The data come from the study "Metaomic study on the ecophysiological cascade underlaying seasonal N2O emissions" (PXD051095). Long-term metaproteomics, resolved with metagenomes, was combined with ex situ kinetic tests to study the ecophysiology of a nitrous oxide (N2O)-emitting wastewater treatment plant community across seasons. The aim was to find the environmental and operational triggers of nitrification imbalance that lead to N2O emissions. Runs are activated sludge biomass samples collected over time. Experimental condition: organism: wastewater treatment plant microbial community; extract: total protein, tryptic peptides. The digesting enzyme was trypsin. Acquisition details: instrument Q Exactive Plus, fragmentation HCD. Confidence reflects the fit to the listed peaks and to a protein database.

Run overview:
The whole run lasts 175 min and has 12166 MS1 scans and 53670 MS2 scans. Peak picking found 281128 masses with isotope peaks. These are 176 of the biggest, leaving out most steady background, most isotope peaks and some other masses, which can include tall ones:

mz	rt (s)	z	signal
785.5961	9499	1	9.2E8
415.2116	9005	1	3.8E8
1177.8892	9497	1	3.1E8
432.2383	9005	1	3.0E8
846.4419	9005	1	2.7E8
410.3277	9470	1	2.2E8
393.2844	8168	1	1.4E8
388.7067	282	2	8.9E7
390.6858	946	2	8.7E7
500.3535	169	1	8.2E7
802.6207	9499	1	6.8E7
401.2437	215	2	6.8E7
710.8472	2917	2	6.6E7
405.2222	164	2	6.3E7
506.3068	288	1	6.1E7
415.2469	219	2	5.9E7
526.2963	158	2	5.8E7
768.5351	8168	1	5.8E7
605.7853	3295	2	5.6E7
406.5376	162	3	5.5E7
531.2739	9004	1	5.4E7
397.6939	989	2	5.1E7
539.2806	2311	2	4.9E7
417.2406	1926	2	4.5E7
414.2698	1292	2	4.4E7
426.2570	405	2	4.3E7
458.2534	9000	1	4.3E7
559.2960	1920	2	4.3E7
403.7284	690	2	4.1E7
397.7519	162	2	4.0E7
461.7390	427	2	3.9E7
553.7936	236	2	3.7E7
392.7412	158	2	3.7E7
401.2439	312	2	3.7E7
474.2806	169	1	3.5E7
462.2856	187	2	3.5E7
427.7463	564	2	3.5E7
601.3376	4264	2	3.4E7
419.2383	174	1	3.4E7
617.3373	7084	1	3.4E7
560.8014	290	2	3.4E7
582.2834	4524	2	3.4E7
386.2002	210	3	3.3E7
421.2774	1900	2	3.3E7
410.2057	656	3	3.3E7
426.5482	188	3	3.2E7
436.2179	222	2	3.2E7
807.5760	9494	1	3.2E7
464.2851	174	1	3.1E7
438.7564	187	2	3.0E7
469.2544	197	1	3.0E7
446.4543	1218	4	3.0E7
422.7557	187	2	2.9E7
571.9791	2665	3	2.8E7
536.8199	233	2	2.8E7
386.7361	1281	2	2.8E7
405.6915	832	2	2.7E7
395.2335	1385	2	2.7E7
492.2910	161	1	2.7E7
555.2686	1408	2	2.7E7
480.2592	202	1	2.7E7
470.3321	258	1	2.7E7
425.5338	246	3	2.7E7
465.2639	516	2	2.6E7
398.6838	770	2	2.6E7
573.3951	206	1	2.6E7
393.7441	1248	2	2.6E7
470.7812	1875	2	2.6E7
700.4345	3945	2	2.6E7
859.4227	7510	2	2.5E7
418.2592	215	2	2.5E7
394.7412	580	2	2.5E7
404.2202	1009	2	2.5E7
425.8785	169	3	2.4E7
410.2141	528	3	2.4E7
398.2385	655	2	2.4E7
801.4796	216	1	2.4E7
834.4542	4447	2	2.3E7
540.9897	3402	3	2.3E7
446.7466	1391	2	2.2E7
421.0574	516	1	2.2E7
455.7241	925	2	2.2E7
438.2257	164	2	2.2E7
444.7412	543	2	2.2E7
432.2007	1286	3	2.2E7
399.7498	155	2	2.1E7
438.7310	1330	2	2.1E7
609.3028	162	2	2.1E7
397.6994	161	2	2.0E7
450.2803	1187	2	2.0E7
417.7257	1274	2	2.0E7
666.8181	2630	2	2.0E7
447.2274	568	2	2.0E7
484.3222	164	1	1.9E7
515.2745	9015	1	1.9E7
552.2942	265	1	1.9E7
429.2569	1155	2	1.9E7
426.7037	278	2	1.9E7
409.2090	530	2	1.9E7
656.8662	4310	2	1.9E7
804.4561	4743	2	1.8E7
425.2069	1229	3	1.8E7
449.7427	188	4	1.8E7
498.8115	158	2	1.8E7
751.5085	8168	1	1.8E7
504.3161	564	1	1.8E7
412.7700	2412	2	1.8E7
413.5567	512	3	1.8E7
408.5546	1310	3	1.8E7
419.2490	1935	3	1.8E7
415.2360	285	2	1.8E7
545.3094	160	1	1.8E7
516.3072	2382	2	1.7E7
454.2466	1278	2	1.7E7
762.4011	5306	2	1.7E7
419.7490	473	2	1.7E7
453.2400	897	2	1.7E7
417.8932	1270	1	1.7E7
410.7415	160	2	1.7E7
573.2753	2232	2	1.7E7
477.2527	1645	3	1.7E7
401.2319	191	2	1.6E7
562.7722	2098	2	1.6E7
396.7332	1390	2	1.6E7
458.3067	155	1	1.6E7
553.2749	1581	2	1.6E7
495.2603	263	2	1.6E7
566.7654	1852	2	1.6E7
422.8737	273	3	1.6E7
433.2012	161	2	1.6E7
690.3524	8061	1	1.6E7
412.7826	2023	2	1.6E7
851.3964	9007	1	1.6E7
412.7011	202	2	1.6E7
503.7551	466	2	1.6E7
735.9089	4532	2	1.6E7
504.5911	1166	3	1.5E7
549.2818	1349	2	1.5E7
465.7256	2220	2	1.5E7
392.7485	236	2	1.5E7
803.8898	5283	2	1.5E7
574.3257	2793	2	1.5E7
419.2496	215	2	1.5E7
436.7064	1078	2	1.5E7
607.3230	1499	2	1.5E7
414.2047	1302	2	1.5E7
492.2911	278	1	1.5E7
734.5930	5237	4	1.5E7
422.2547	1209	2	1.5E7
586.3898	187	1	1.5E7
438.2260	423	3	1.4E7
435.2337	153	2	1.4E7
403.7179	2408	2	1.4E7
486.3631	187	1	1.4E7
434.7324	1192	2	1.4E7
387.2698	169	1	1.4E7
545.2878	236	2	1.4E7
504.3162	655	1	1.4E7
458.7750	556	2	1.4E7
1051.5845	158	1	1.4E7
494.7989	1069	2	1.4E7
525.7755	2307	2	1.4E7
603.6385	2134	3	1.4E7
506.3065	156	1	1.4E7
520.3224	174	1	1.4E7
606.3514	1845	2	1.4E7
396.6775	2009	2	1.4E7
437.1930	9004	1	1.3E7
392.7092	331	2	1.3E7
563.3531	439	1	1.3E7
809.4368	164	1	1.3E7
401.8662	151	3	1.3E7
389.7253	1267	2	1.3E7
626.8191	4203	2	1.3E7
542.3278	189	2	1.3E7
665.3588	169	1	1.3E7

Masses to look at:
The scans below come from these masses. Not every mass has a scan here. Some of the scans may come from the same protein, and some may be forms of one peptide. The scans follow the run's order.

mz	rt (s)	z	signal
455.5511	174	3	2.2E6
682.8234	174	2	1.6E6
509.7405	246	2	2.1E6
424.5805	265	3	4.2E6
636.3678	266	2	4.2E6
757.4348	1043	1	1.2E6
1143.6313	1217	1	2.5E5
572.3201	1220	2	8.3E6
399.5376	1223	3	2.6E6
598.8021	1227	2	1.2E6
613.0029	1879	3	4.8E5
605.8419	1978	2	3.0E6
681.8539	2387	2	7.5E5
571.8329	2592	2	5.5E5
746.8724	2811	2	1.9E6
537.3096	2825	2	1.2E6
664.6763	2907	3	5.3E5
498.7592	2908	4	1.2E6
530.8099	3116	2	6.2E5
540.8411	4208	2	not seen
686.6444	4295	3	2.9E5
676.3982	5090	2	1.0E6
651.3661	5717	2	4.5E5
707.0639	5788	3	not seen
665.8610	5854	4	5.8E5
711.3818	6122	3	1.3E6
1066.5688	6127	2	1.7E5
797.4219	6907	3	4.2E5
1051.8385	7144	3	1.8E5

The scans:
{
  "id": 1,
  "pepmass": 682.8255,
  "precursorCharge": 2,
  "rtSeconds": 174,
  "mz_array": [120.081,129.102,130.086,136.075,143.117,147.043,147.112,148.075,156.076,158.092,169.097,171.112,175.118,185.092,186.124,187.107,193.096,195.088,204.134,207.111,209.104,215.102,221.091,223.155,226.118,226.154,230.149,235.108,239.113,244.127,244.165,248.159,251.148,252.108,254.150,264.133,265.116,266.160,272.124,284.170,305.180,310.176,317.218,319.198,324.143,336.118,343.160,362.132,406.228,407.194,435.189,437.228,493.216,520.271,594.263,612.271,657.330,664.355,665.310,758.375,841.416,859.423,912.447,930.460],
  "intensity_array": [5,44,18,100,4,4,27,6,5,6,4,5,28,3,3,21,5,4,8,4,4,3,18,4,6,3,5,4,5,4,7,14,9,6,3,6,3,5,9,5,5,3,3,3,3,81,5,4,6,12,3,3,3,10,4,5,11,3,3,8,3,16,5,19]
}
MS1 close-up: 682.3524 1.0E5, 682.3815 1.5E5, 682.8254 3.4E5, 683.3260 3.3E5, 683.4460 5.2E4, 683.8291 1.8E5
Peptide: YGDVATTHNSATK
Est. probability: 99%
Source protein: TRL-like protein family (NSPZN2_11422, A0ABM8QU16, Nitrospira defluvii)
Ion assignments: 136.075 -> immonium Y, 336.118 -> b3, 129.102 -> y1-H2O, 147.112 -> y1, 187.107 -> int. DV-CO, 930.460 -> y9, 221.091 -> b2, 130.086 -> y1-NH3, 859.423 -> y8, 248.159 -> y2, 407.194 -> a4, 657.330 -> y6, 520.271 -> y5, 272.124 -> int. GDV, 758.375 -> y7, 252.108 -> int. HN, 406.228 -> y4, 193.096 -> a2, 230.149 -> y2-H2O, 239.113 -> int. TH, 912.447 -> y9-H2O, 171.112 -> int. VA, 343.160 -> int. GDVA, 143.117 -> int. VA-CO, 319.198 -> y3, 215.102 -> int. DV, 841.416 -> y8-H2O, 435.189 -> b4

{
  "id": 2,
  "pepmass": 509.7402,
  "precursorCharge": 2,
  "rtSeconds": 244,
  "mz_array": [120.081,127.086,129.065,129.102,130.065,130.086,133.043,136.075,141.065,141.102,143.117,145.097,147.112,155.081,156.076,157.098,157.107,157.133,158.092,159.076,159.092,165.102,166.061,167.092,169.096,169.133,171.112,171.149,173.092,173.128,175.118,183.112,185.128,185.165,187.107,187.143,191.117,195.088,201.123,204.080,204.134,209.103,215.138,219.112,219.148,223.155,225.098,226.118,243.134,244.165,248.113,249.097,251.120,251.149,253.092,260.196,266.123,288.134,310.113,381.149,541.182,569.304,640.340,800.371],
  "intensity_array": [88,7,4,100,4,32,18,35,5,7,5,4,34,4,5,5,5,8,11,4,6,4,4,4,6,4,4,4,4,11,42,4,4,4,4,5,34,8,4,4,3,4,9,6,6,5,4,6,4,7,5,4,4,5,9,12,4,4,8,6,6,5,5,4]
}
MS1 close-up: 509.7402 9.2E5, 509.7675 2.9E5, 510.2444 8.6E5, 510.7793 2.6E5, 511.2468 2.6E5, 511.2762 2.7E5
Peptide: AFC(cam)AGHDLK
Est. probability: 98%
Source protein: Enoyl-CoA hydratase domain-containing protein 3, mitochondrial (E4Q23_18455, A0ABX1TZ81, Candidatus Accumulibacter)
Ion assignments: 129.102 -> y1-H2O, 120.081 -> immonium F, 147.112 -> y1, 191.117 -> a2, 130.086 -> y1-NH3, 133.043 -> immonium C(cam), 260.196 -> y2, 310.113 -> int. GHD, 381.149 -> int. AGHD, 219.112 -> b2, 640.340 -> y6, 569.304 -> y5, 266.123 -> int. AGH, 800.371 -> y7

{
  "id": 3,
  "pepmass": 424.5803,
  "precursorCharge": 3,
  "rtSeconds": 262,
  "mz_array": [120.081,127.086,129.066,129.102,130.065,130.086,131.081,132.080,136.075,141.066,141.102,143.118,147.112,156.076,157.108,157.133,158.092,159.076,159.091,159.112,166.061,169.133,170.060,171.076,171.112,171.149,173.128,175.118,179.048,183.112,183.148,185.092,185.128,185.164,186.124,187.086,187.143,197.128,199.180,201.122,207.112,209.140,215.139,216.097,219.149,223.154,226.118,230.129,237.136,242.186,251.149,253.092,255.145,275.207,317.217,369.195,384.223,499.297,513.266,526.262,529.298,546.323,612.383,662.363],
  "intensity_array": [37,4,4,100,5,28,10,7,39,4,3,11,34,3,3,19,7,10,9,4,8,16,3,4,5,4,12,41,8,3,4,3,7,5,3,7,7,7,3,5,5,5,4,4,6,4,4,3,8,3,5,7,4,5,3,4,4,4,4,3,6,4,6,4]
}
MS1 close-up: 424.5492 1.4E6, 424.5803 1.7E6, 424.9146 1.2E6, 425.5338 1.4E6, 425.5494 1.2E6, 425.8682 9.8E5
Peptide: KSVSQPVQTGLK
Est. probability: 85%
Source protein: ATP synthase subunit alpha (atpA, A0A5S4ENN9, Candidatus Accumulibacter)
Ion assignments: 129.102 -> y1-H2O, 147.112 -> y1, 130.086 -> y1-NH3, 529.298 -> y5-NH3, 201.122 -> y4-NH3++, 159.112 -> y3++, 384.223 -> b4-H2O, 546.323 -> y5, 513.266 -> b5-NH3, 242.186 -> y2-H2O, 317.217 -> y3

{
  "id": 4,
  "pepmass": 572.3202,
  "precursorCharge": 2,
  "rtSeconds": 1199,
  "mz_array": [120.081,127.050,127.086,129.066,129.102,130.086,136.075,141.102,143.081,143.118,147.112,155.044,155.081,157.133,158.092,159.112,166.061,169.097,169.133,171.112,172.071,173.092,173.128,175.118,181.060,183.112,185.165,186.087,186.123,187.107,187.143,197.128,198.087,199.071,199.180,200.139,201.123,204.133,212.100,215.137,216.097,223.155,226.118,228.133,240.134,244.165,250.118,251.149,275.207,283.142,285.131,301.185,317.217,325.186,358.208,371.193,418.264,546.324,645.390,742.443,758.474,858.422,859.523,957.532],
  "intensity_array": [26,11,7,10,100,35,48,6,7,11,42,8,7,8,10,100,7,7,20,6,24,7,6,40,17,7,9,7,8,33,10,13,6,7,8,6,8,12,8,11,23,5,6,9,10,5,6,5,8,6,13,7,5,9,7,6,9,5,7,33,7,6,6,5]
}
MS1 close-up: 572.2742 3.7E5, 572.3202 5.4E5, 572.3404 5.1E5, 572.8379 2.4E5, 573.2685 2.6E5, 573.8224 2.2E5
Compared with scan 3, the neutral mass is about 128.09 Da lighter. Shared peaks include that scan's y1, y3 and y5.
Peptide: SVSQPVQTGLK
Est. probability: 98%
Source protein: ATP synthase subunit alpha (atpA, A0A5S4ENN9, Candidatus Accumulibacter)
Ion assignments: 129.102 -> y1-H2O, 159.112 -> a2, 147.112 -> y1, 130.086 -> y1-NH3, 742.443 -> y7, 187.107 -> b2, 325.186 -> int. QPV, 418.264 -> y4, 169.097 -> b2-H2O, 645.390 -> y6, 957.532 -> y9, 317.217 -> y3, 546.324 -> y5

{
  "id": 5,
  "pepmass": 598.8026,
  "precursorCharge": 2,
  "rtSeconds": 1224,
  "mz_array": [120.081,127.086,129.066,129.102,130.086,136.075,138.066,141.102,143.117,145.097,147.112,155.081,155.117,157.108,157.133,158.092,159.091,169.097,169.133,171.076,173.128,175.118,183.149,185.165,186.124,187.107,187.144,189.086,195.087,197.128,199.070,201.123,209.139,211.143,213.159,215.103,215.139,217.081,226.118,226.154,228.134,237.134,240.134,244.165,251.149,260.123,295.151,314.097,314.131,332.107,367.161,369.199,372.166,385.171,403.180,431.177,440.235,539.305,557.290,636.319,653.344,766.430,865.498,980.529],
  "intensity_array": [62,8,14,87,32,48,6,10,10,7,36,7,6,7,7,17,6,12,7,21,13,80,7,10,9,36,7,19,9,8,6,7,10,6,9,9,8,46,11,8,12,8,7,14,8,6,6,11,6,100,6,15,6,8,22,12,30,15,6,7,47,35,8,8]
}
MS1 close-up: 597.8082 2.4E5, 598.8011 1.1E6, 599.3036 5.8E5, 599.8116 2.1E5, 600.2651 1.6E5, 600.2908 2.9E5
Peptide: TDDVINVAGHR
Est. probability: 99%
Source protein: Propionate--CoA ligase (E4Q23_07185, A0ABX1TY09, Candidatus Accumulibacter)
Ion assignments: 332.107 -> b3, 175.118 -> y1, 653.344 -> y6, 217.081 -> b2, 187.107 -> int. DV-CO, 766.430 -> y7, 440.235 -> y4, 403.180 -> a4, 189.086 -> a2, 158.092 -> y1-NH3, 539.305 -> y5, 369.199 -> y3, 129.066 -> int. AG, 431.177 -> b4, 228.134 -> int. IN, 314.097 -> b3-H2O, 185.165 -> int. VI-CO, 215.103 -> int. DV, 213.159 -> int. VI, 195.087 -> int. GH, 980.529 -> y9, 865.498 -> y8, 636.319 -> y6-NH3, 157.108 -> y1-H2O, 295.151 -> y2-NH3, 199.070 -> b2-H2O

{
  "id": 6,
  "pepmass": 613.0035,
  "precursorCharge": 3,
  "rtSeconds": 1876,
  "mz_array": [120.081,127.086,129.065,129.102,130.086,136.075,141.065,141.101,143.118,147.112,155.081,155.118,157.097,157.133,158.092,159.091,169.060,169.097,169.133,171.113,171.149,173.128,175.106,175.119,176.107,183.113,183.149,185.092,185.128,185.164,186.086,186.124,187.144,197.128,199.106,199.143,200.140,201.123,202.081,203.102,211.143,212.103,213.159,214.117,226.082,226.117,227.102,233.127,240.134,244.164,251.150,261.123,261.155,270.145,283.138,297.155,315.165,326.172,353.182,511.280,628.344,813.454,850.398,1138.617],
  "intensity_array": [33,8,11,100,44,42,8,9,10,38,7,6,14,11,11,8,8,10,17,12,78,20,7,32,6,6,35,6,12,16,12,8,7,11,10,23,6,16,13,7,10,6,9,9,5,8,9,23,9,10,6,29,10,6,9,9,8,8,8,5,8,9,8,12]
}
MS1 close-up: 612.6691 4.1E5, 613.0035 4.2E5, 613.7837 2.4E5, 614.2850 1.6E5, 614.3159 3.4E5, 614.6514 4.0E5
Peptide: VVNSLGQPIDGKGPVNNK isolated at M+1
Est. probability: 80%
Source protein: ATP synthase subunit alpha (atpA, A0A5S4ENN9, Candidatus Accumulibacter), if the peptide is right
Ion assignments: 129.102 -> y1-H2O, 171.149 -> a2, 130.086 -> y1-NH3, 147.112 -> y1, 199.143 -> b2, 1138.617 -> y11, 261.155 -> y2, 297.155 -> int. NSL-H2O, 283.138 -> int. GQP, 813.454 -> y8, 315.165 -> int. NSL, 628.344 -> y6, 326.172 -> int. PID

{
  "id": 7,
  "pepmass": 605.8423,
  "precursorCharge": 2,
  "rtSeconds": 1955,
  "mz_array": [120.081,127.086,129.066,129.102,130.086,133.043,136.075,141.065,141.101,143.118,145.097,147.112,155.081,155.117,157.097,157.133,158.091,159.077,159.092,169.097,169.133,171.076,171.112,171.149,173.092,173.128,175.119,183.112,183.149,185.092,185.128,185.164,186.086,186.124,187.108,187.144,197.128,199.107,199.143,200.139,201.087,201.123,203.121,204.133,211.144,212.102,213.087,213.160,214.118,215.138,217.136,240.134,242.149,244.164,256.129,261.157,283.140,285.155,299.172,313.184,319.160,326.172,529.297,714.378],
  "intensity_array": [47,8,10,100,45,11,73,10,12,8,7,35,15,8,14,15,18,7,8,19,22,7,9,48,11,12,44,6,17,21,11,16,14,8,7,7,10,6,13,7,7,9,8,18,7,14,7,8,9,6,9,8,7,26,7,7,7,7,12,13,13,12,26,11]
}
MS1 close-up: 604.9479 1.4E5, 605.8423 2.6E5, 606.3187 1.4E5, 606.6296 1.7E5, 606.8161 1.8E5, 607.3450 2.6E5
Peptide: VVNALGQPIDGK
Est. probability: 60%
Alternative assignments: VVNAIGQPIDGK, 40%
The sequence fits with Ile and with Leu.
Source protein: ATP synthase subunit alpha (atpA, A0A1H5RSB0, Nitrosomonas ureae)
Ion assignments for the first candidate: 129.102 -> y1-H2O, 171.149 -> a2, 130.086 -> y1-NH3, 147.112 -> y1, 529.297 -> y5, 204.133 -> y2, 199.143 -> b2, 319.160 -> y3, 313.184 -> b3, 299.172 -> int. NAL, 326.172 -> int. PID, 714.378 -> y7, 186.124 -> y2-H2O, 285.155 -> int. VNA, 187.108 -> y2-NH3, 283.140 -> int. GQP, 242.149 -> int. ALG

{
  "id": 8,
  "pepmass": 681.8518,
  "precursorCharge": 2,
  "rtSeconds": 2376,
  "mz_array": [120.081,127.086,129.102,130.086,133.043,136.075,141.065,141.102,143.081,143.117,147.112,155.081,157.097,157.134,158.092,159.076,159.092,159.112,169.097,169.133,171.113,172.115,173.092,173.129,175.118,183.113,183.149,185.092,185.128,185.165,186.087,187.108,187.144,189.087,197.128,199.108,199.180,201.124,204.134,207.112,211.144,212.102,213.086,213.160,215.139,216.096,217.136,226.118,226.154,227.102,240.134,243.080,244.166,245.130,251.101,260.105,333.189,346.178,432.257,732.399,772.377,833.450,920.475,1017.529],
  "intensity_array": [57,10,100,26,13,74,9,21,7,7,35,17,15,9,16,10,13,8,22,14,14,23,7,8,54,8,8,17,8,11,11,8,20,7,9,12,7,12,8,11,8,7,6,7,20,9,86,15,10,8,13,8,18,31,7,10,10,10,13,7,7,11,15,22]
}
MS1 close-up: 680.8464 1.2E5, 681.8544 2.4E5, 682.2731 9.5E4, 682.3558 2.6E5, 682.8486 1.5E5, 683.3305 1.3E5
Peptide: MITPSTNSVVSAR
Est. probability: 75%
Ion assignments: 217.136 -> a2, 175.118 -> y1, 245.130 -> b2, 1017.529 -> y10, 158.092 -> y1-NH3, 920.475 -> y9, 432.257 -> y4, 833.450 -> y8, 333.189 -> y3, 346.178 -> b3, 732.399 -> y7

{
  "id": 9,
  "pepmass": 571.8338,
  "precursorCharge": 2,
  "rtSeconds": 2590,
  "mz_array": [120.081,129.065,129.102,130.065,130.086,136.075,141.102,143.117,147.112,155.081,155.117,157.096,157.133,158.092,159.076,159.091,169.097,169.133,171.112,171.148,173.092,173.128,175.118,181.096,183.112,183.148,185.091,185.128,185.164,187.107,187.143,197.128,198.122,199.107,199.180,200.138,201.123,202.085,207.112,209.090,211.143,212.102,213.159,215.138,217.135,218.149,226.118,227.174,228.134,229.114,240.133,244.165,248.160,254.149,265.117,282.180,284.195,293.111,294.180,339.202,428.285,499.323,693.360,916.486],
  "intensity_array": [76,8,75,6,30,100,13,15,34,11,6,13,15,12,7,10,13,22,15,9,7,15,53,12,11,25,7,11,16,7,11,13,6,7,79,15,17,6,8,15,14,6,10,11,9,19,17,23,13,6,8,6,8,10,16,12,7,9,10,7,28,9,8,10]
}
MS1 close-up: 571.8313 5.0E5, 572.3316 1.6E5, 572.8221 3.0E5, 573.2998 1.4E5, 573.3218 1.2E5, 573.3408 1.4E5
Peptide: LLGTMQAPIAK
Est. probability: 99%
Source protein: Large ribosomal subunit protein uL10 (rplJ, A0A285BWY8, Nitrosomonas ureae)
Ion assignments: 199.180 -> a2, 129.102 -> y1-H2O, 147.112 -> y1, 130.086 -> y1-NH3, 428.285 -> y4, 227.174 -> b2, 218.149 -> y2, 201.123 -> y2-NH3, 200.138 -> y2-H2O, 282.180 -> int. API, 916.486 -> y9, 499.323 -> y5, 284.195 -> b3

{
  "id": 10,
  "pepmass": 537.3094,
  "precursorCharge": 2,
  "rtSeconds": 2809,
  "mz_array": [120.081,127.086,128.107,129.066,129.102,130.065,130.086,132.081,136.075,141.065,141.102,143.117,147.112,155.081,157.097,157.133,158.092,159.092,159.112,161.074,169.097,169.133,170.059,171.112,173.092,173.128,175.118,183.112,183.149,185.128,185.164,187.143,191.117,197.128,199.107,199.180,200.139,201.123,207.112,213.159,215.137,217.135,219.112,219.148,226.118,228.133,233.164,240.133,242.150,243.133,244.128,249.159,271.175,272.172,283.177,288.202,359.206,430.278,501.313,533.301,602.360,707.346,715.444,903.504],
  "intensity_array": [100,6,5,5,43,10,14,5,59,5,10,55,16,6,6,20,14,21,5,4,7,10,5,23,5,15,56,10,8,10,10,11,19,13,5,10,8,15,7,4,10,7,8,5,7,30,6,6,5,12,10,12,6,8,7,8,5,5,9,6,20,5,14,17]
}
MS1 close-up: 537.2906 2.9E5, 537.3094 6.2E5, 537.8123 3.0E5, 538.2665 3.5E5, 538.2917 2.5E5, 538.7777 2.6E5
Peptide: AVGMLTAAAIR
Est. probability: 75%
Ion assignments: 175.118 -> y1, 143.117 -> a2, 228.133 -> b3, 171.112 -> b2, 602.360 -> y6, 903.504 -> y9, 158.092 -> y1-NH3, 715.444 -> y7, 244.128 -> int. TAA, 501.313 -> y5, 200.139 -> a3, 288.202 -> y2, 226.118 -> int. TAA-H2O, 271.175 -> y2-NH3, 430.278 -> y4

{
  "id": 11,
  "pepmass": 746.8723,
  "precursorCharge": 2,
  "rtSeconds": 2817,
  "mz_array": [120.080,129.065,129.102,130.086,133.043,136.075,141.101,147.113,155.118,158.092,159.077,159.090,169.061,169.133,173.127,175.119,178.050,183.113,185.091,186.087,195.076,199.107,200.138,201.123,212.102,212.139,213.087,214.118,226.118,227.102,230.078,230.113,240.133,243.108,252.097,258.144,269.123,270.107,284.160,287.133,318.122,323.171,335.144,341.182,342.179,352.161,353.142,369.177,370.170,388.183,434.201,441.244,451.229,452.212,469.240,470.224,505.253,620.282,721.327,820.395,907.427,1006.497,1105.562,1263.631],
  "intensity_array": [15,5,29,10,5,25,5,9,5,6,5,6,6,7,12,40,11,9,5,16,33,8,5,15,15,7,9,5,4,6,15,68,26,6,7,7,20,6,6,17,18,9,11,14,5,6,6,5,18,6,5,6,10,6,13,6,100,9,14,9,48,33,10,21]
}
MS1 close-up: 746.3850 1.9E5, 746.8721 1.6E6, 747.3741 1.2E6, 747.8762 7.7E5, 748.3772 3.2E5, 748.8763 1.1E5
Peptide: TQGTVVSVTDGIC(cam)R
Est. probability: 99%
Source protein: a variant or close relative of ATP synthase subunit alpha (atpA, A0A5S4ENN9, Candidatus Accumulibacter)
Ion assignments: 505.253 -> y4, 230.113 -> b2, 907.427 -> y8, 175.119 -> y1, 1006.497 -> y9, 240.133 -> int. GTV-H2O, 1263.631 -> y12, 269.123 -> b3-H2O, 370.170 -> b4-H2O, 318.122 -> y2-NH3, 287.133 -> b3, 186.087 -> int. QG, 212.102 -> b2-H2O, 201.123 -> int. TV, 721.327 -> y6, 469.240 -> b5-H2O, 173.127 -> int. TV-CO, 1105.562 -> y10, 213.087 -> b2-NH3, 620.282 -> y5, 820.395 -> y7, 183.113 -> int. TV-H2O, 258.144 -> int. GTV, 270.107 -> b3-NH3, 158.092 -> y1-NH3, 388.183 -> b4, 470.224 -> b5-NH3, 133.043 -> immonium C(cam), 159.077 -> int. GT

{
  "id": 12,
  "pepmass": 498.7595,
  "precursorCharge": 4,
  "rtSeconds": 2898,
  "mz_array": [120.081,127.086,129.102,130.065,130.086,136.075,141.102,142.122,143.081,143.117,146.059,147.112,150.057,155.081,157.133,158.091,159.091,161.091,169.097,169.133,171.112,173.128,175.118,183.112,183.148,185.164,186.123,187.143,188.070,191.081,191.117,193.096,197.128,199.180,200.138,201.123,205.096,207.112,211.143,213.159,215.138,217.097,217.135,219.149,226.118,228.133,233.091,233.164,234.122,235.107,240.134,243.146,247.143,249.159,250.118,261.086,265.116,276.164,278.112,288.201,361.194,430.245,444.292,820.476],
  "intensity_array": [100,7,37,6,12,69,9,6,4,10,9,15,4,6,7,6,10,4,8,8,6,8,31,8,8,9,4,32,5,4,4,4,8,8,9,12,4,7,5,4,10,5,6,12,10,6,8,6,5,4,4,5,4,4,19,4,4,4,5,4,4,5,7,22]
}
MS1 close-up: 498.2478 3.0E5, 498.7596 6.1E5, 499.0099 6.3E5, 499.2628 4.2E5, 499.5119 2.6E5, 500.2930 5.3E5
Peptide: NYTLNFGPQHPAAHGVLR
Est. probability: 90%
Source protein: NADH-quinone oxidoreductase subunit D (nuoD, A0A1H2DQM3, Nitrosomonas ureae)
Ion assignments: 120.081 -> immonium F, 136.075 -> immonium Y, 175.118 -> y1, 820.476 -> y8, 250.118 -> a2, 444.292 -> y4, 158.091 -> y1-NH3, 278.112 -> b2, 288.201 -> y2, 261.086 -> b2-NH3, 240.134 -> int. PAA

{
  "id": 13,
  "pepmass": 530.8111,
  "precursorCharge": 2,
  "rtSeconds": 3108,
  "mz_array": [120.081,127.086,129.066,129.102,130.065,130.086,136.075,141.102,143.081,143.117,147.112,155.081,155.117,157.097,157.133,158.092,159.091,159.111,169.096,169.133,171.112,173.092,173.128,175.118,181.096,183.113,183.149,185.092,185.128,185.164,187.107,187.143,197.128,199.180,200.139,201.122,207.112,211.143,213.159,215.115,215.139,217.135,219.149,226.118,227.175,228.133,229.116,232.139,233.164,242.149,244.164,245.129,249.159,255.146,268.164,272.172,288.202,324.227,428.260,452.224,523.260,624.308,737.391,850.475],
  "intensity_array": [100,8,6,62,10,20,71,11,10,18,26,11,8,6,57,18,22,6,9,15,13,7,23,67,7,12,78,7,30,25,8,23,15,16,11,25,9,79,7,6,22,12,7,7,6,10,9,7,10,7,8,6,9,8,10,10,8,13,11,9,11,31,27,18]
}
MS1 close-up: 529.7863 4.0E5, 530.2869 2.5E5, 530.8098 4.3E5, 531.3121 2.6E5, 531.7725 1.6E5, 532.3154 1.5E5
Peptide: IPLITAGYGR
Est. probability: 99%
Source protein: Leucine-, isoleucine-, valine-, threonine-, and alanine-binding protein (ACCUM_1548, A0A5S4EGQ2, Candidatus Accumulibacter)
Ion assignments: 211.143 -> b2, 183.149 -> a2, 136.075 -> immonium Y, 175.118 -> y1, 624.308 -> y6, 737.391 -> y7, 158.092 -> y1-NH3, 850.475 -> y8, 324.227 -> b3, 523.260 -> y5, 452.224 -> y4, 232.139 -> y2, 215.115 -> y2-NH3

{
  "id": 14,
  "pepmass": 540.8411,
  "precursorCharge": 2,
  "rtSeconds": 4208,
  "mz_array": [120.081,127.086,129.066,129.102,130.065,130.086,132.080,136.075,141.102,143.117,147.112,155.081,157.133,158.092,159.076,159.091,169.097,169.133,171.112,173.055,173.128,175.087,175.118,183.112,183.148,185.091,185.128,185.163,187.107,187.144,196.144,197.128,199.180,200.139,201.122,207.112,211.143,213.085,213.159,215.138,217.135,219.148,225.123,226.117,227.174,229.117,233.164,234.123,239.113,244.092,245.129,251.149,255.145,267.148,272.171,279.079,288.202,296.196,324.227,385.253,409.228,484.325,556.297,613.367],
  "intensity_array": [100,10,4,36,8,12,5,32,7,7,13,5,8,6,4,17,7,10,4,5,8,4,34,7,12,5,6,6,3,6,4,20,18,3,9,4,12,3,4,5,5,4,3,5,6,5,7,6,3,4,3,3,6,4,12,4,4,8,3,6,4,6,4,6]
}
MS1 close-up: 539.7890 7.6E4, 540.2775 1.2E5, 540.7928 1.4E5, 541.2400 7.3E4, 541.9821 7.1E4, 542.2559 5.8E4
Peptide: LLQIEVPLR
Est. probability: 45%
Alternative assignments: LLQIEVPIR, 45%
The sequence fits with Ile and with Leu.
Source protein: NADH-quinone oxidoreductase subunit D (nuoD, A0A1H2DQM3, Nitrosomonas ureae)
Ion assignments for the first candidate: 175.118 -> y1, 199.180 -> a2, 613.367 -> y5, 227.174 -> b2, 158.092 -> y1-NH3, 484.325 -> y4, 385.253 -> y3, 288.202 -> y2

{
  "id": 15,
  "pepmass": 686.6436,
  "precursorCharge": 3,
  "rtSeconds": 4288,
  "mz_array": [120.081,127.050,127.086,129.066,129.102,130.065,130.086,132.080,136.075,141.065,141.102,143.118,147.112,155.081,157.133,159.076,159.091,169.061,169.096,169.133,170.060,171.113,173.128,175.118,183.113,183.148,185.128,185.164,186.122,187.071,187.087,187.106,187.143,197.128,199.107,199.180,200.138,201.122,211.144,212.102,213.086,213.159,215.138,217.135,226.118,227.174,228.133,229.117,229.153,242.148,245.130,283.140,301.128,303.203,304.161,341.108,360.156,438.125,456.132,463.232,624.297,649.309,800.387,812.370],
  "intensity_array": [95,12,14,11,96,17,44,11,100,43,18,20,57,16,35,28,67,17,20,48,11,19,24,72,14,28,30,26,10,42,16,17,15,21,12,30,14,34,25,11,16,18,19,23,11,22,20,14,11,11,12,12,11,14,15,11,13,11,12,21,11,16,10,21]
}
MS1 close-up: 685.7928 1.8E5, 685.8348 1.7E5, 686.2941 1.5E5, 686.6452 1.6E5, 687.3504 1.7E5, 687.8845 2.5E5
Peptide: EGGDDVFVHYSNIAGEGYK isolated at M+1
Est. probability: 45%
Source protein: Cold-shock protein (IPN02_02205, A0A936TD47, Candidatus Neomicrothrix), if the peptide is right
Ion assignments: 136.075 -> immonium Y, 129.102 -> y1-H2O, 120.081 -> immonium F, 147.112 -> y1, 130.086 -> y1-NH3, 187.071 -> b2, 159.076 -> a2, 169.061 -> b2-H2O, 456.132 -> b5-H2O, 624.297 -> y6, 341.108 -> b4-H2O, 242.148 -> int. IAG

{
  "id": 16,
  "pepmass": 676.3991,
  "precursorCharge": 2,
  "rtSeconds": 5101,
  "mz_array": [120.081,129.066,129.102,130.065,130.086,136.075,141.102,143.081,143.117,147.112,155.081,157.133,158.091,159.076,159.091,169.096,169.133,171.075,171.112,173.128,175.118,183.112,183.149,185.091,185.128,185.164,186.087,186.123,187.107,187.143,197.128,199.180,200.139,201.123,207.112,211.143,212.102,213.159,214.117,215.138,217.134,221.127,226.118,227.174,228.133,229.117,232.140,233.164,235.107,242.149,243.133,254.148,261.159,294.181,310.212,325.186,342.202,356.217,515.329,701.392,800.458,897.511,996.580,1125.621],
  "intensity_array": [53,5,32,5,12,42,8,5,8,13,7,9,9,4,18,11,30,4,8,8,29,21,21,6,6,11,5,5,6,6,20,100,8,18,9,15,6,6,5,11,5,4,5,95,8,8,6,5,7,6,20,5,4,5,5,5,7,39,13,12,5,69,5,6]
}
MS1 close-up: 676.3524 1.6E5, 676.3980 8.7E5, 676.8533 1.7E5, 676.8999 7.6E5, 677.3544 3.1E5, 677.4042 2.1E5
Peptide: ILEVPVGEGLLGR
Est. probability: 99%
Source protein: ATP synthase subunit alpha (atpA, A0A1H5RSB0, Nitrosomonas ureae)
Ion assignments: 199.180 -> a2, 227.174 -> b2, 897.511 -> y9, 356.217 -> b3, 169.133 -> int. VP-CO, 175.118 -> y1, 197.128 -> int. VP, 243.133 -> int. LE, 201.123 -> int. EV-CO, 515.329 -> y5, 701.392 -> y7, 215.138 -> int. LE-CO, 158.091 -> y1-NH3, 143.117 -> int. GL-CO, 229.117 -> int. EV, 171.112 -> int. GL, 342.202 -> int. LEV, 1125.621 -> y11, 232.140 -> y2, 800.458 -> y8, 254.148 -> int. PVG, 996.580 -> y10

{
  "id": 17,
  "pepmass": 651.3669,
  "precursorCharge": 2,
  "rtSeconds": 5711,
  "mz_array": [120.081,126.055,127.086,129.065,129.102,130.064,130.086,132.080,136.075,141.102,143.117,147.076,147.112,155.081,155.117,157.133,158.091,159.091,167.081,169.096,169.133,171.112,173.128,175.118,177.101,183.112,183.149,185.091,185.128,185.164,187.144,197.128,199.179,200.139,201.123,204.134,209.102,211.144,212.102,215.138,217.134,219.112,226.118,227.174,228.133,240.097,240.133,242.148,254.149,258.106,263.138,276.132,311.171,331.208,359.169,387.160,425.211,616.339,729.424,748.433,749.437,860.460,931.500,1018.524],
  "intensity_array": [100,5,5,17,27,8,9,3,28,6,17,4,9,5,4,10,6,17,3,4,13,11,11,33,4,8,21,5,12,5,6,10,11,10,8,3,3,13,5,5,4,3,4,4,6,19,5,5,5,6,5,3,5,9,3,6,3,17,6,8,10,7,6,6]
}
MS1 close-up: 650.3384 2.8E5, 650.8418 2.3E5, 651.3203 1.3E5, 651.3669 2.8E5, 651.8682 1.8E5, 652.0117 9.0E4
Peptide: GLLSAMLGVEGVR
Est. probability: 99%
Source protein: Leucine-, isoleucine-, valine-, threonine-, and alanine-binding protein (ACCUM_1548, A0A5S4EGQ2, Candidatus Accumulibacter)
Ion assignments: 175.118 -> y1, 143.117 -> a2, 616.339 -> y6, 171.112 -> b2, 331.208 -> y3, 860.460 -> y8, 158.091 -> y1-NH3, 1018.524 -> y10, 931.500 -> y9, 729.424 -> y7

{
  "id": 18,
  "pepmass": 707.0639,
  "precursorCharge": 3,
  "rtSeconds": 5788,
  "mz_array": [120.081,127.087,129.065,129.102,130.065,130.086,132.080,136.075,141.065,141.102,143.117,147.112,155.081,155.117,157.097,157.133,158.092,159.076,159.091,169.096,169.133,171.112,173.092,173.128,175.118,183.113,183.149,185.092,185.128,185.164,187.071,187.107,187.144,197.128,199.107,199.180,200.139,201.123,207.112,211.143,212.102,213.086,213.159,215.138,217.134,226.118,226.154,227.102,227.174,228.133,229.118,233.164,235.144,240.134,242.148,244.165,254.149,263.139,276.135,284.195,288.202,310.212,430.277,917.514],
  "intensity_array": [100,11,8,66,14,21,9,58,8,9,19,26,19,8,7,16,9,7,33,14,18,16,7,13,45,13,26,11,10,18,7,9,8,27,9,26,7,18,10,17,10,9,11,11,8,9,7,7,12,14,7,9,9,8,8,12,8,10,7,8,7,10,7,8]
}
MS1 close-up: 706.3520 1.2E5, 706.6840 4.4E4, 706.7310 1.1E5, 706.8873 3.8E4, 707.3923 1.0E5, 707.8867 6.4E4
Peptide: SKQFDVLVIGGGPGGYIAAIR isolated at M+1
Est. probability: 45%
Alternative assignments: LQPEGLEAAVLDRNRPGRK, 10%
More than one peptide fits the precursor and some of the fragments.
Source protein: Dihydrolipoyl dehydrogenase (lpd, A0A080LZK6, Candidatus Accumulibacter), if the peptide is right
Ion assignments for the first candidate: 120.081 -> immonium F, 136.075 -> immonium Y, 175.118 -> y1, 228.133 -> int. IGG, 212.102 -> int. GGP, 158.092 -> y1-NH3, 199.107 -> b2-NH3, 917.514 -> b8, 288.202 -> y2, 430.277 -> y4

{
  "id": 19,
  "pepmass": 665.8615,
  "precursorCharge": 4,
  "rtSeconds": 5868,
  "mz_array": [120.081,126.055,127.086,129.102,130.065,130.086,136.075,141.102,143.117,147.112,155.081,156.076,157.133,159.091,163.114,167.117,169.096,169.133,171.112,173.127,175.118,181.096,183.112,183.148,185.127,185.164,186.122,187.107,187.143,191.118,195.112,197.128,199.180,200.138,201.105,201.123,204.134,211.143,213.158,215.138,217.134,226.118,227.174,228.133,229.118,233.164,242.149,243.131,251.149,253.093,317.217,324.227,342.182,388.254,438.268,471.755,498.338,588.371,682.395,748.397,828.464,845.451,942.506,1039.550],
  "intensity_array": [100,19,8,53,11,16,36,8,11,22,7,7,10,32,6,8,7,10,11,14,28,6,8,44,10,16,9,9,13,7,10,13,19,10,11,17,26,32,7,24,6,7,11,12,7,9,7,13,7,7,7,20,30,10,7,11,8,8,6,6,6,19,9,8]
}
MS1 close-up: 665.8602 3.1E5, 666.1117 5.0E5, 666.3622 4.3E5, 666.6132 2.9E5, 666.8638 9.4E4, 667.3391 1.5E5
Peptide: MPILNIFAEKDHIVPPPC(cam)TVALGK
Est. probability: 90%
Source protein: Poly(3-hydroxyalkanoate) polymerase subunit PhaC (ACCUM_0739, A0A5S4ETJ4, Candidatus Accumulibacter)
Ion assignments: 120.081 -> immonium F, 129.102 -> y1-H2O, 342.182 -> b3, 204.134 -> y2, 147.112 -> y1, 324.227 -> int. PIL, 845.451 -> y8, 130.086 -> y1-NH3, 471.755 -> y9++, 201.105 -> a2, 388.254 -> y4, 942.506 -> y9, 186.122 -> y2-H2O, 187.107 -> y2-NH3, 1039.550 -> y10, 588.371 -> y6, 317.217 -> y3, 438.268 -> int. PILN, 242.149 -> int. ALG, 682.395 -> b6, 748.397 -> y7

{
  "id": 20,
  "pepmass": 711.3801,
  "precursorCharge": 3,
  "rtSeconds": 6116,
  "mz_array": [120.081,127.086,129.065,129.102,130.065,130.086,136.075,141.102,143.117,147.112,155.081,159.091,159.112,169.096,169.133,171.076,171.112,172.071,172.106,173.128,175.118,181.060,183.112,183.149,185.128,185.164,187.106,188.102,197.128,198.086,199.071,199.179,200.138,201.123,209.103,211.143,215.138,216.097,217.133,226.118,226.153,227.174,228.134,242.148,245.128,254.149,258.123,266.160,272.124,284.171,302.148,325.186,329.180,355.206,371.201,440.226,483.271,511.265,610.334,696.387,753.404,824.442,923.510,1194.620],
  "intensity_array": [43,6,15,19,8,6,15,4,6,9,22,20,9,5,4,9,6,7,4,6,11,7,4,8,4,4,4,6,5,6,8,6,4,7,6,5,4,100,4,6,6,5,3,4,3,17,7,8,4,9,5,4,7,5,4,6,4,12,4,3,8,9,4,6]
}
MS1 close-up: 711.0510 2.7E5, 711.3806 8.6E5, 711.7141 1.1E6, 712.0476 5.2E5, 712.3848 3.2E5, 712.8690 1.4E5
Peptide: TNLPGVWAVGDVVAGPMLAHK
Est. probability: 99%
Source protein: Dihydrolipoyl dehydrogenase (lpd, A0A080LZK6, Candidatus Accumulibacter)
Ion assignments: 216.097 -> b2, 159.091 -> immonium W, 129.102 -> y1-H2O, 254.149 -> int. PGV, 511.265 -> int. PGVWA, 284.171 -> y2, 824.442 -> y8, 147.112 -> y1, 753.404 -> y7, 199.071 -> b2-NH3, 266.160 -> y2-H2O, 329.180 -> b3, 226.118 -> int. AGP, 1194.620 -> y12, 130.086 -> y1-NH3, 198.086 -> b2-H2O, 188.102 -> a2, 440.226 -> int. PGVW, 355.206 -> y3, 272.124 -> int. VGD, 610.334 -> int. PGVWAV, 923.510 -> y9, 325.186 -> int. NLP, 696.387 -> y6, 228.134 -> int. AVG

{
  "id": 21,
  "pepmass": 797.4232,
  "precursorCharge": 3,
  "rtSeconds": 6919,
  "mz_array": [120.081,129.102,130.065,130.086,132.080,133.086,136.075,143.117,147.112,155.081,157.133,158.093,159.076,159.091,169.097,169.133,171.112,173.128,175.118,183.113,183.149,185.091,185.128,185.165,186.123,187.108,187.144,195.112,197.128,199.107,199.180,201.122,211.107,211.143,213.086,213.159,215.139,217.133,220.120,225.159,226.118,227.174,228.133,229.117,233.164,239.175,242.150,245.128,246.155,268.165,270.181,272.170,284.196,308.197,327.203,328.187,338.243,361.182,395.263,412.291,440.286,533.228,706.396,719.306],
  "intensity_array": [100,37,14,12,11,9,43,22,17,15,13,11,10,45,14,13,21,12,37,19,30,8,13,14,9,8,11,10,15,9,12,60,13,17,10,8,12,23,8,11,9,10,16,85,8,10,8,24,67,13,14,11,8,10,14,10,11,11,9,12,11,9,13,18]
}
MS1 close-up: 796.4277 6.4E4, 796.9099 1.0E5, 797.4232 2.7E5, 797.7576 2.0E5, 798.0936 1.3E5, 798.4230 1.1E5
Peptide: GIVGILPPLPPGC(cam)LSTVWGDDAR
Est. probability: 80%
Source protein: Propionate--CoA ligase (E4Q23_07185, A0ABX1TY09, Candidatus Accumulibacter), if the peptide is right
Ion assignments: 246.155 -> y2, 159.091 -> immonium W, 175.118 -> y1, 143.117 -> a2, 171.112 -> b2, 719.306 -> y6, 270.181 -> b3, 327.203 -> b4, 412.291 -> a5, 158.093 -> y1-NH3, 440.286 -> b5, 361.182 -> y3, 308.197 -> int. LPP, 533.228 -> y5, 284.196 -> int. GIL

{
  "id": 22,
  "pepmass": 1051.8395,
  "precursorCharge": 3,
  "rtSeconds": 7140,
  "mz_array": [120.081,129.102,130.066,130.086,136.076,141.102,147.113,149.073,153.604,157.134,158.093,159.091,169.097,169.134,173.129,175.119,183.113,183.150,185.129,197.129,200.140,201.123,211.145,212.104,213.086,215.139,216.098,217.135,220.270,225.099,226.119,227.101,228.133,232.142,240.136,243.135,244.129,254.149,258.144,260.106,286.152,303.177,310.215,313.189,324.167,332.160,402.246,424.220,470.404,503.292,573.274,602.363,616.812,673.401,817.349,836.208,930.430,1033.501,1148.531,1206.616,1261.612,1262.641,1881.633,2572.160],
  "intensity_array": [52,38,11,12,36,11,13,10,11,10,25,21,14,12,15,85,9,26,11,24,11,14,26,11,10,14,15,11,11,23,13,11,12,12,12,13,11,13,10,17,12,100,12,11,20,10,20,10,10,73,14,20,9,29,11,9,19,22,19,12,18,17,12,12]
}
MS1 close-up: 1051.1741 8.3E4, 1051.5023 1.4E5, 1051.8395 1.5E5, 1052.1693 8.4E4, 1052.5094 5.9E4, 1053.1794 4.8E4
Peptide: no reliable match

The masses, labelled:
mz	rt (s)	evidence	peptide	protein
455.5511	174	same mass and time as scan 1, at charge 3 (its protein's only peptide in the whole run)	YGDVATTHNSATK	TRL-like protein family (A0ABM8QU16) (rests on one peptide)
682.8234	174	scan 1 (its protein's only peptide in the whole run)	YGDVATTHNSATK	TRL-like protein family (A0ABM8QU16) (rests on one peptide)
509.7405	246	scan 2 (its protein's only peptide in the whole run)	AFC(cam)AGHDLK	Enoyl-CoA hydratase domain-containing protein 3, mitochondrial (A0ABX1TZ81) (rests on one peptide)
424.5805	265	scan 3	KSVSQPVQTGLK	atpA
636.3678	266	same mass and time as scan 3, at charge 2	KSVSQPVQTGLK	atpA
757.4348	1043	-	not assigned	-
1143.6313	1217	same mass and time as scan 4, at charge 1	SVSQPVQTGLK	atpA
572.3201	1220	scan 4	SVSQPVQTGLK	atpA
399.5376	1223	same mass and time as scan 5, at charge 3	TDDVINVAGHR	Propionate--CoA ligase (A0ABX1TY09)
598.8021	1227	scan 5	TDDVINVAGHR	Propionate--CoA ligase (A0ABX1TY09)
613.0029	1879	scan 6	VVNSLGQPIDGKGPVNNK isolated at M+1 (uncertain)	atpA, if the peptide is right
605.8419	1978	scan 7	VVNALGQPIDGK (I or L uncertain)	atpA
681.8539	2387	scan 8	MITPSTNSVVSAR (uncertain)	-
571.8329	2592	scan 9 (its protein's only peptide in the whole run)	LLGTMQAPIAK	rplJ (rests on one peptide)
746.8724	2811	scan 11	TQGTVVSVTDGIC(cam)R	a variant or close relative of atpA
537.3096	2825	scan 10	AVGMLTAAAIR (uncertain)	-
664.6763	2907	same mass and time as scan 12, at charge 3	NYTLNFGPQHPAAHGVLR	nuoD
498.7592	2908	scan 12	NYTLNFGPQHPAAHGVLR	nuoD
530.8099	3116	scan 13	IPLITAGYGR	Leucine-, isoleucine-, valine-, threonine-, and alanine-binding protein (A0A5S4EGQ2)
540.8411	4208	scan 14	LLQIEVPLR (I or L uncertain)	nuoD
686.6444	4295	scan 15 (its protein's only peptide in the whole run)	EGGDDVFVHYSNIAGEGYK isolated at M+1 (only a guess)	Cold-shock protein (A0A936TD47), if the peptide is right (rests on one peptide)
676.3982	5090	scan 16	ILEVPVGEGLLGR	atpA
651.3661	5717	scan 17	GLLSAMLGVEGVR	Leucine-, isoleucine-, valine-, threonine-, and alanine-binding protein (A0A5S4EGQ2)
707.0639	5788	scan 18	SKQFDVLVIGGGPGGYIAAIR isolated at M+1 (only a guess)	lpd, if the peptide is right
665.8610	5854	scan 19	MPILNIFAEKDHIVPPPC(cam)TVALGK	Poly(3-hydroxyalkanoate) polymerase subunit PhaC (A0A5S4ETJ4)
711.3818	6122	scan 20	TNLPGVWAVGDVVAGPMLAHK	lpd
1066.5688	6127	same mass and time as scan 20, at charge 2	TNLPGVWAVGDVVAGPMLAHK	lpd
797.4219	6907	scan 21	GIVGILPPLPPGC(cam)LSTVWGDDAR (uncertain)	Propionate--CoA ligase (A0ABX1TY09), if the peptide is right
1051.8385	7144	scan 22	not assigned	-

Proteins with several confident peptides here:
- Scans 3, 4 and 11: 3 peptides of ATP synthase subunit alpha (atpA, A0A5S4ENN9, Candidatus Accumulibacter) or of its close relatives. Scan 6 may belong here too.
- Scans 7 and 16: 2 peptides of ATP synthase subunit alpha (atpA, A0A1H5RSB0, Nitrosomonas ureae). These scans cover residues 94-118 of its 513 residues.
- Scans 12 and 14: 2 peptides of NADH-quinone oxidoreductase subunit D (nuoD, A0A1H2DQM3, Nitrosomonas ureae). These scans cover residues 6-23 and 85-93 of its 417 residues.
- Scans 13 and 17: 2 peptides of Leucine-, isoleucine-, valine-, threonine-, and alanine-binding protein (ACCUM_1548, A0A5S4EGQ2, Candidatus Accumulibacter). These scans cover residues 130-139 and 331-343 of its 450 residues.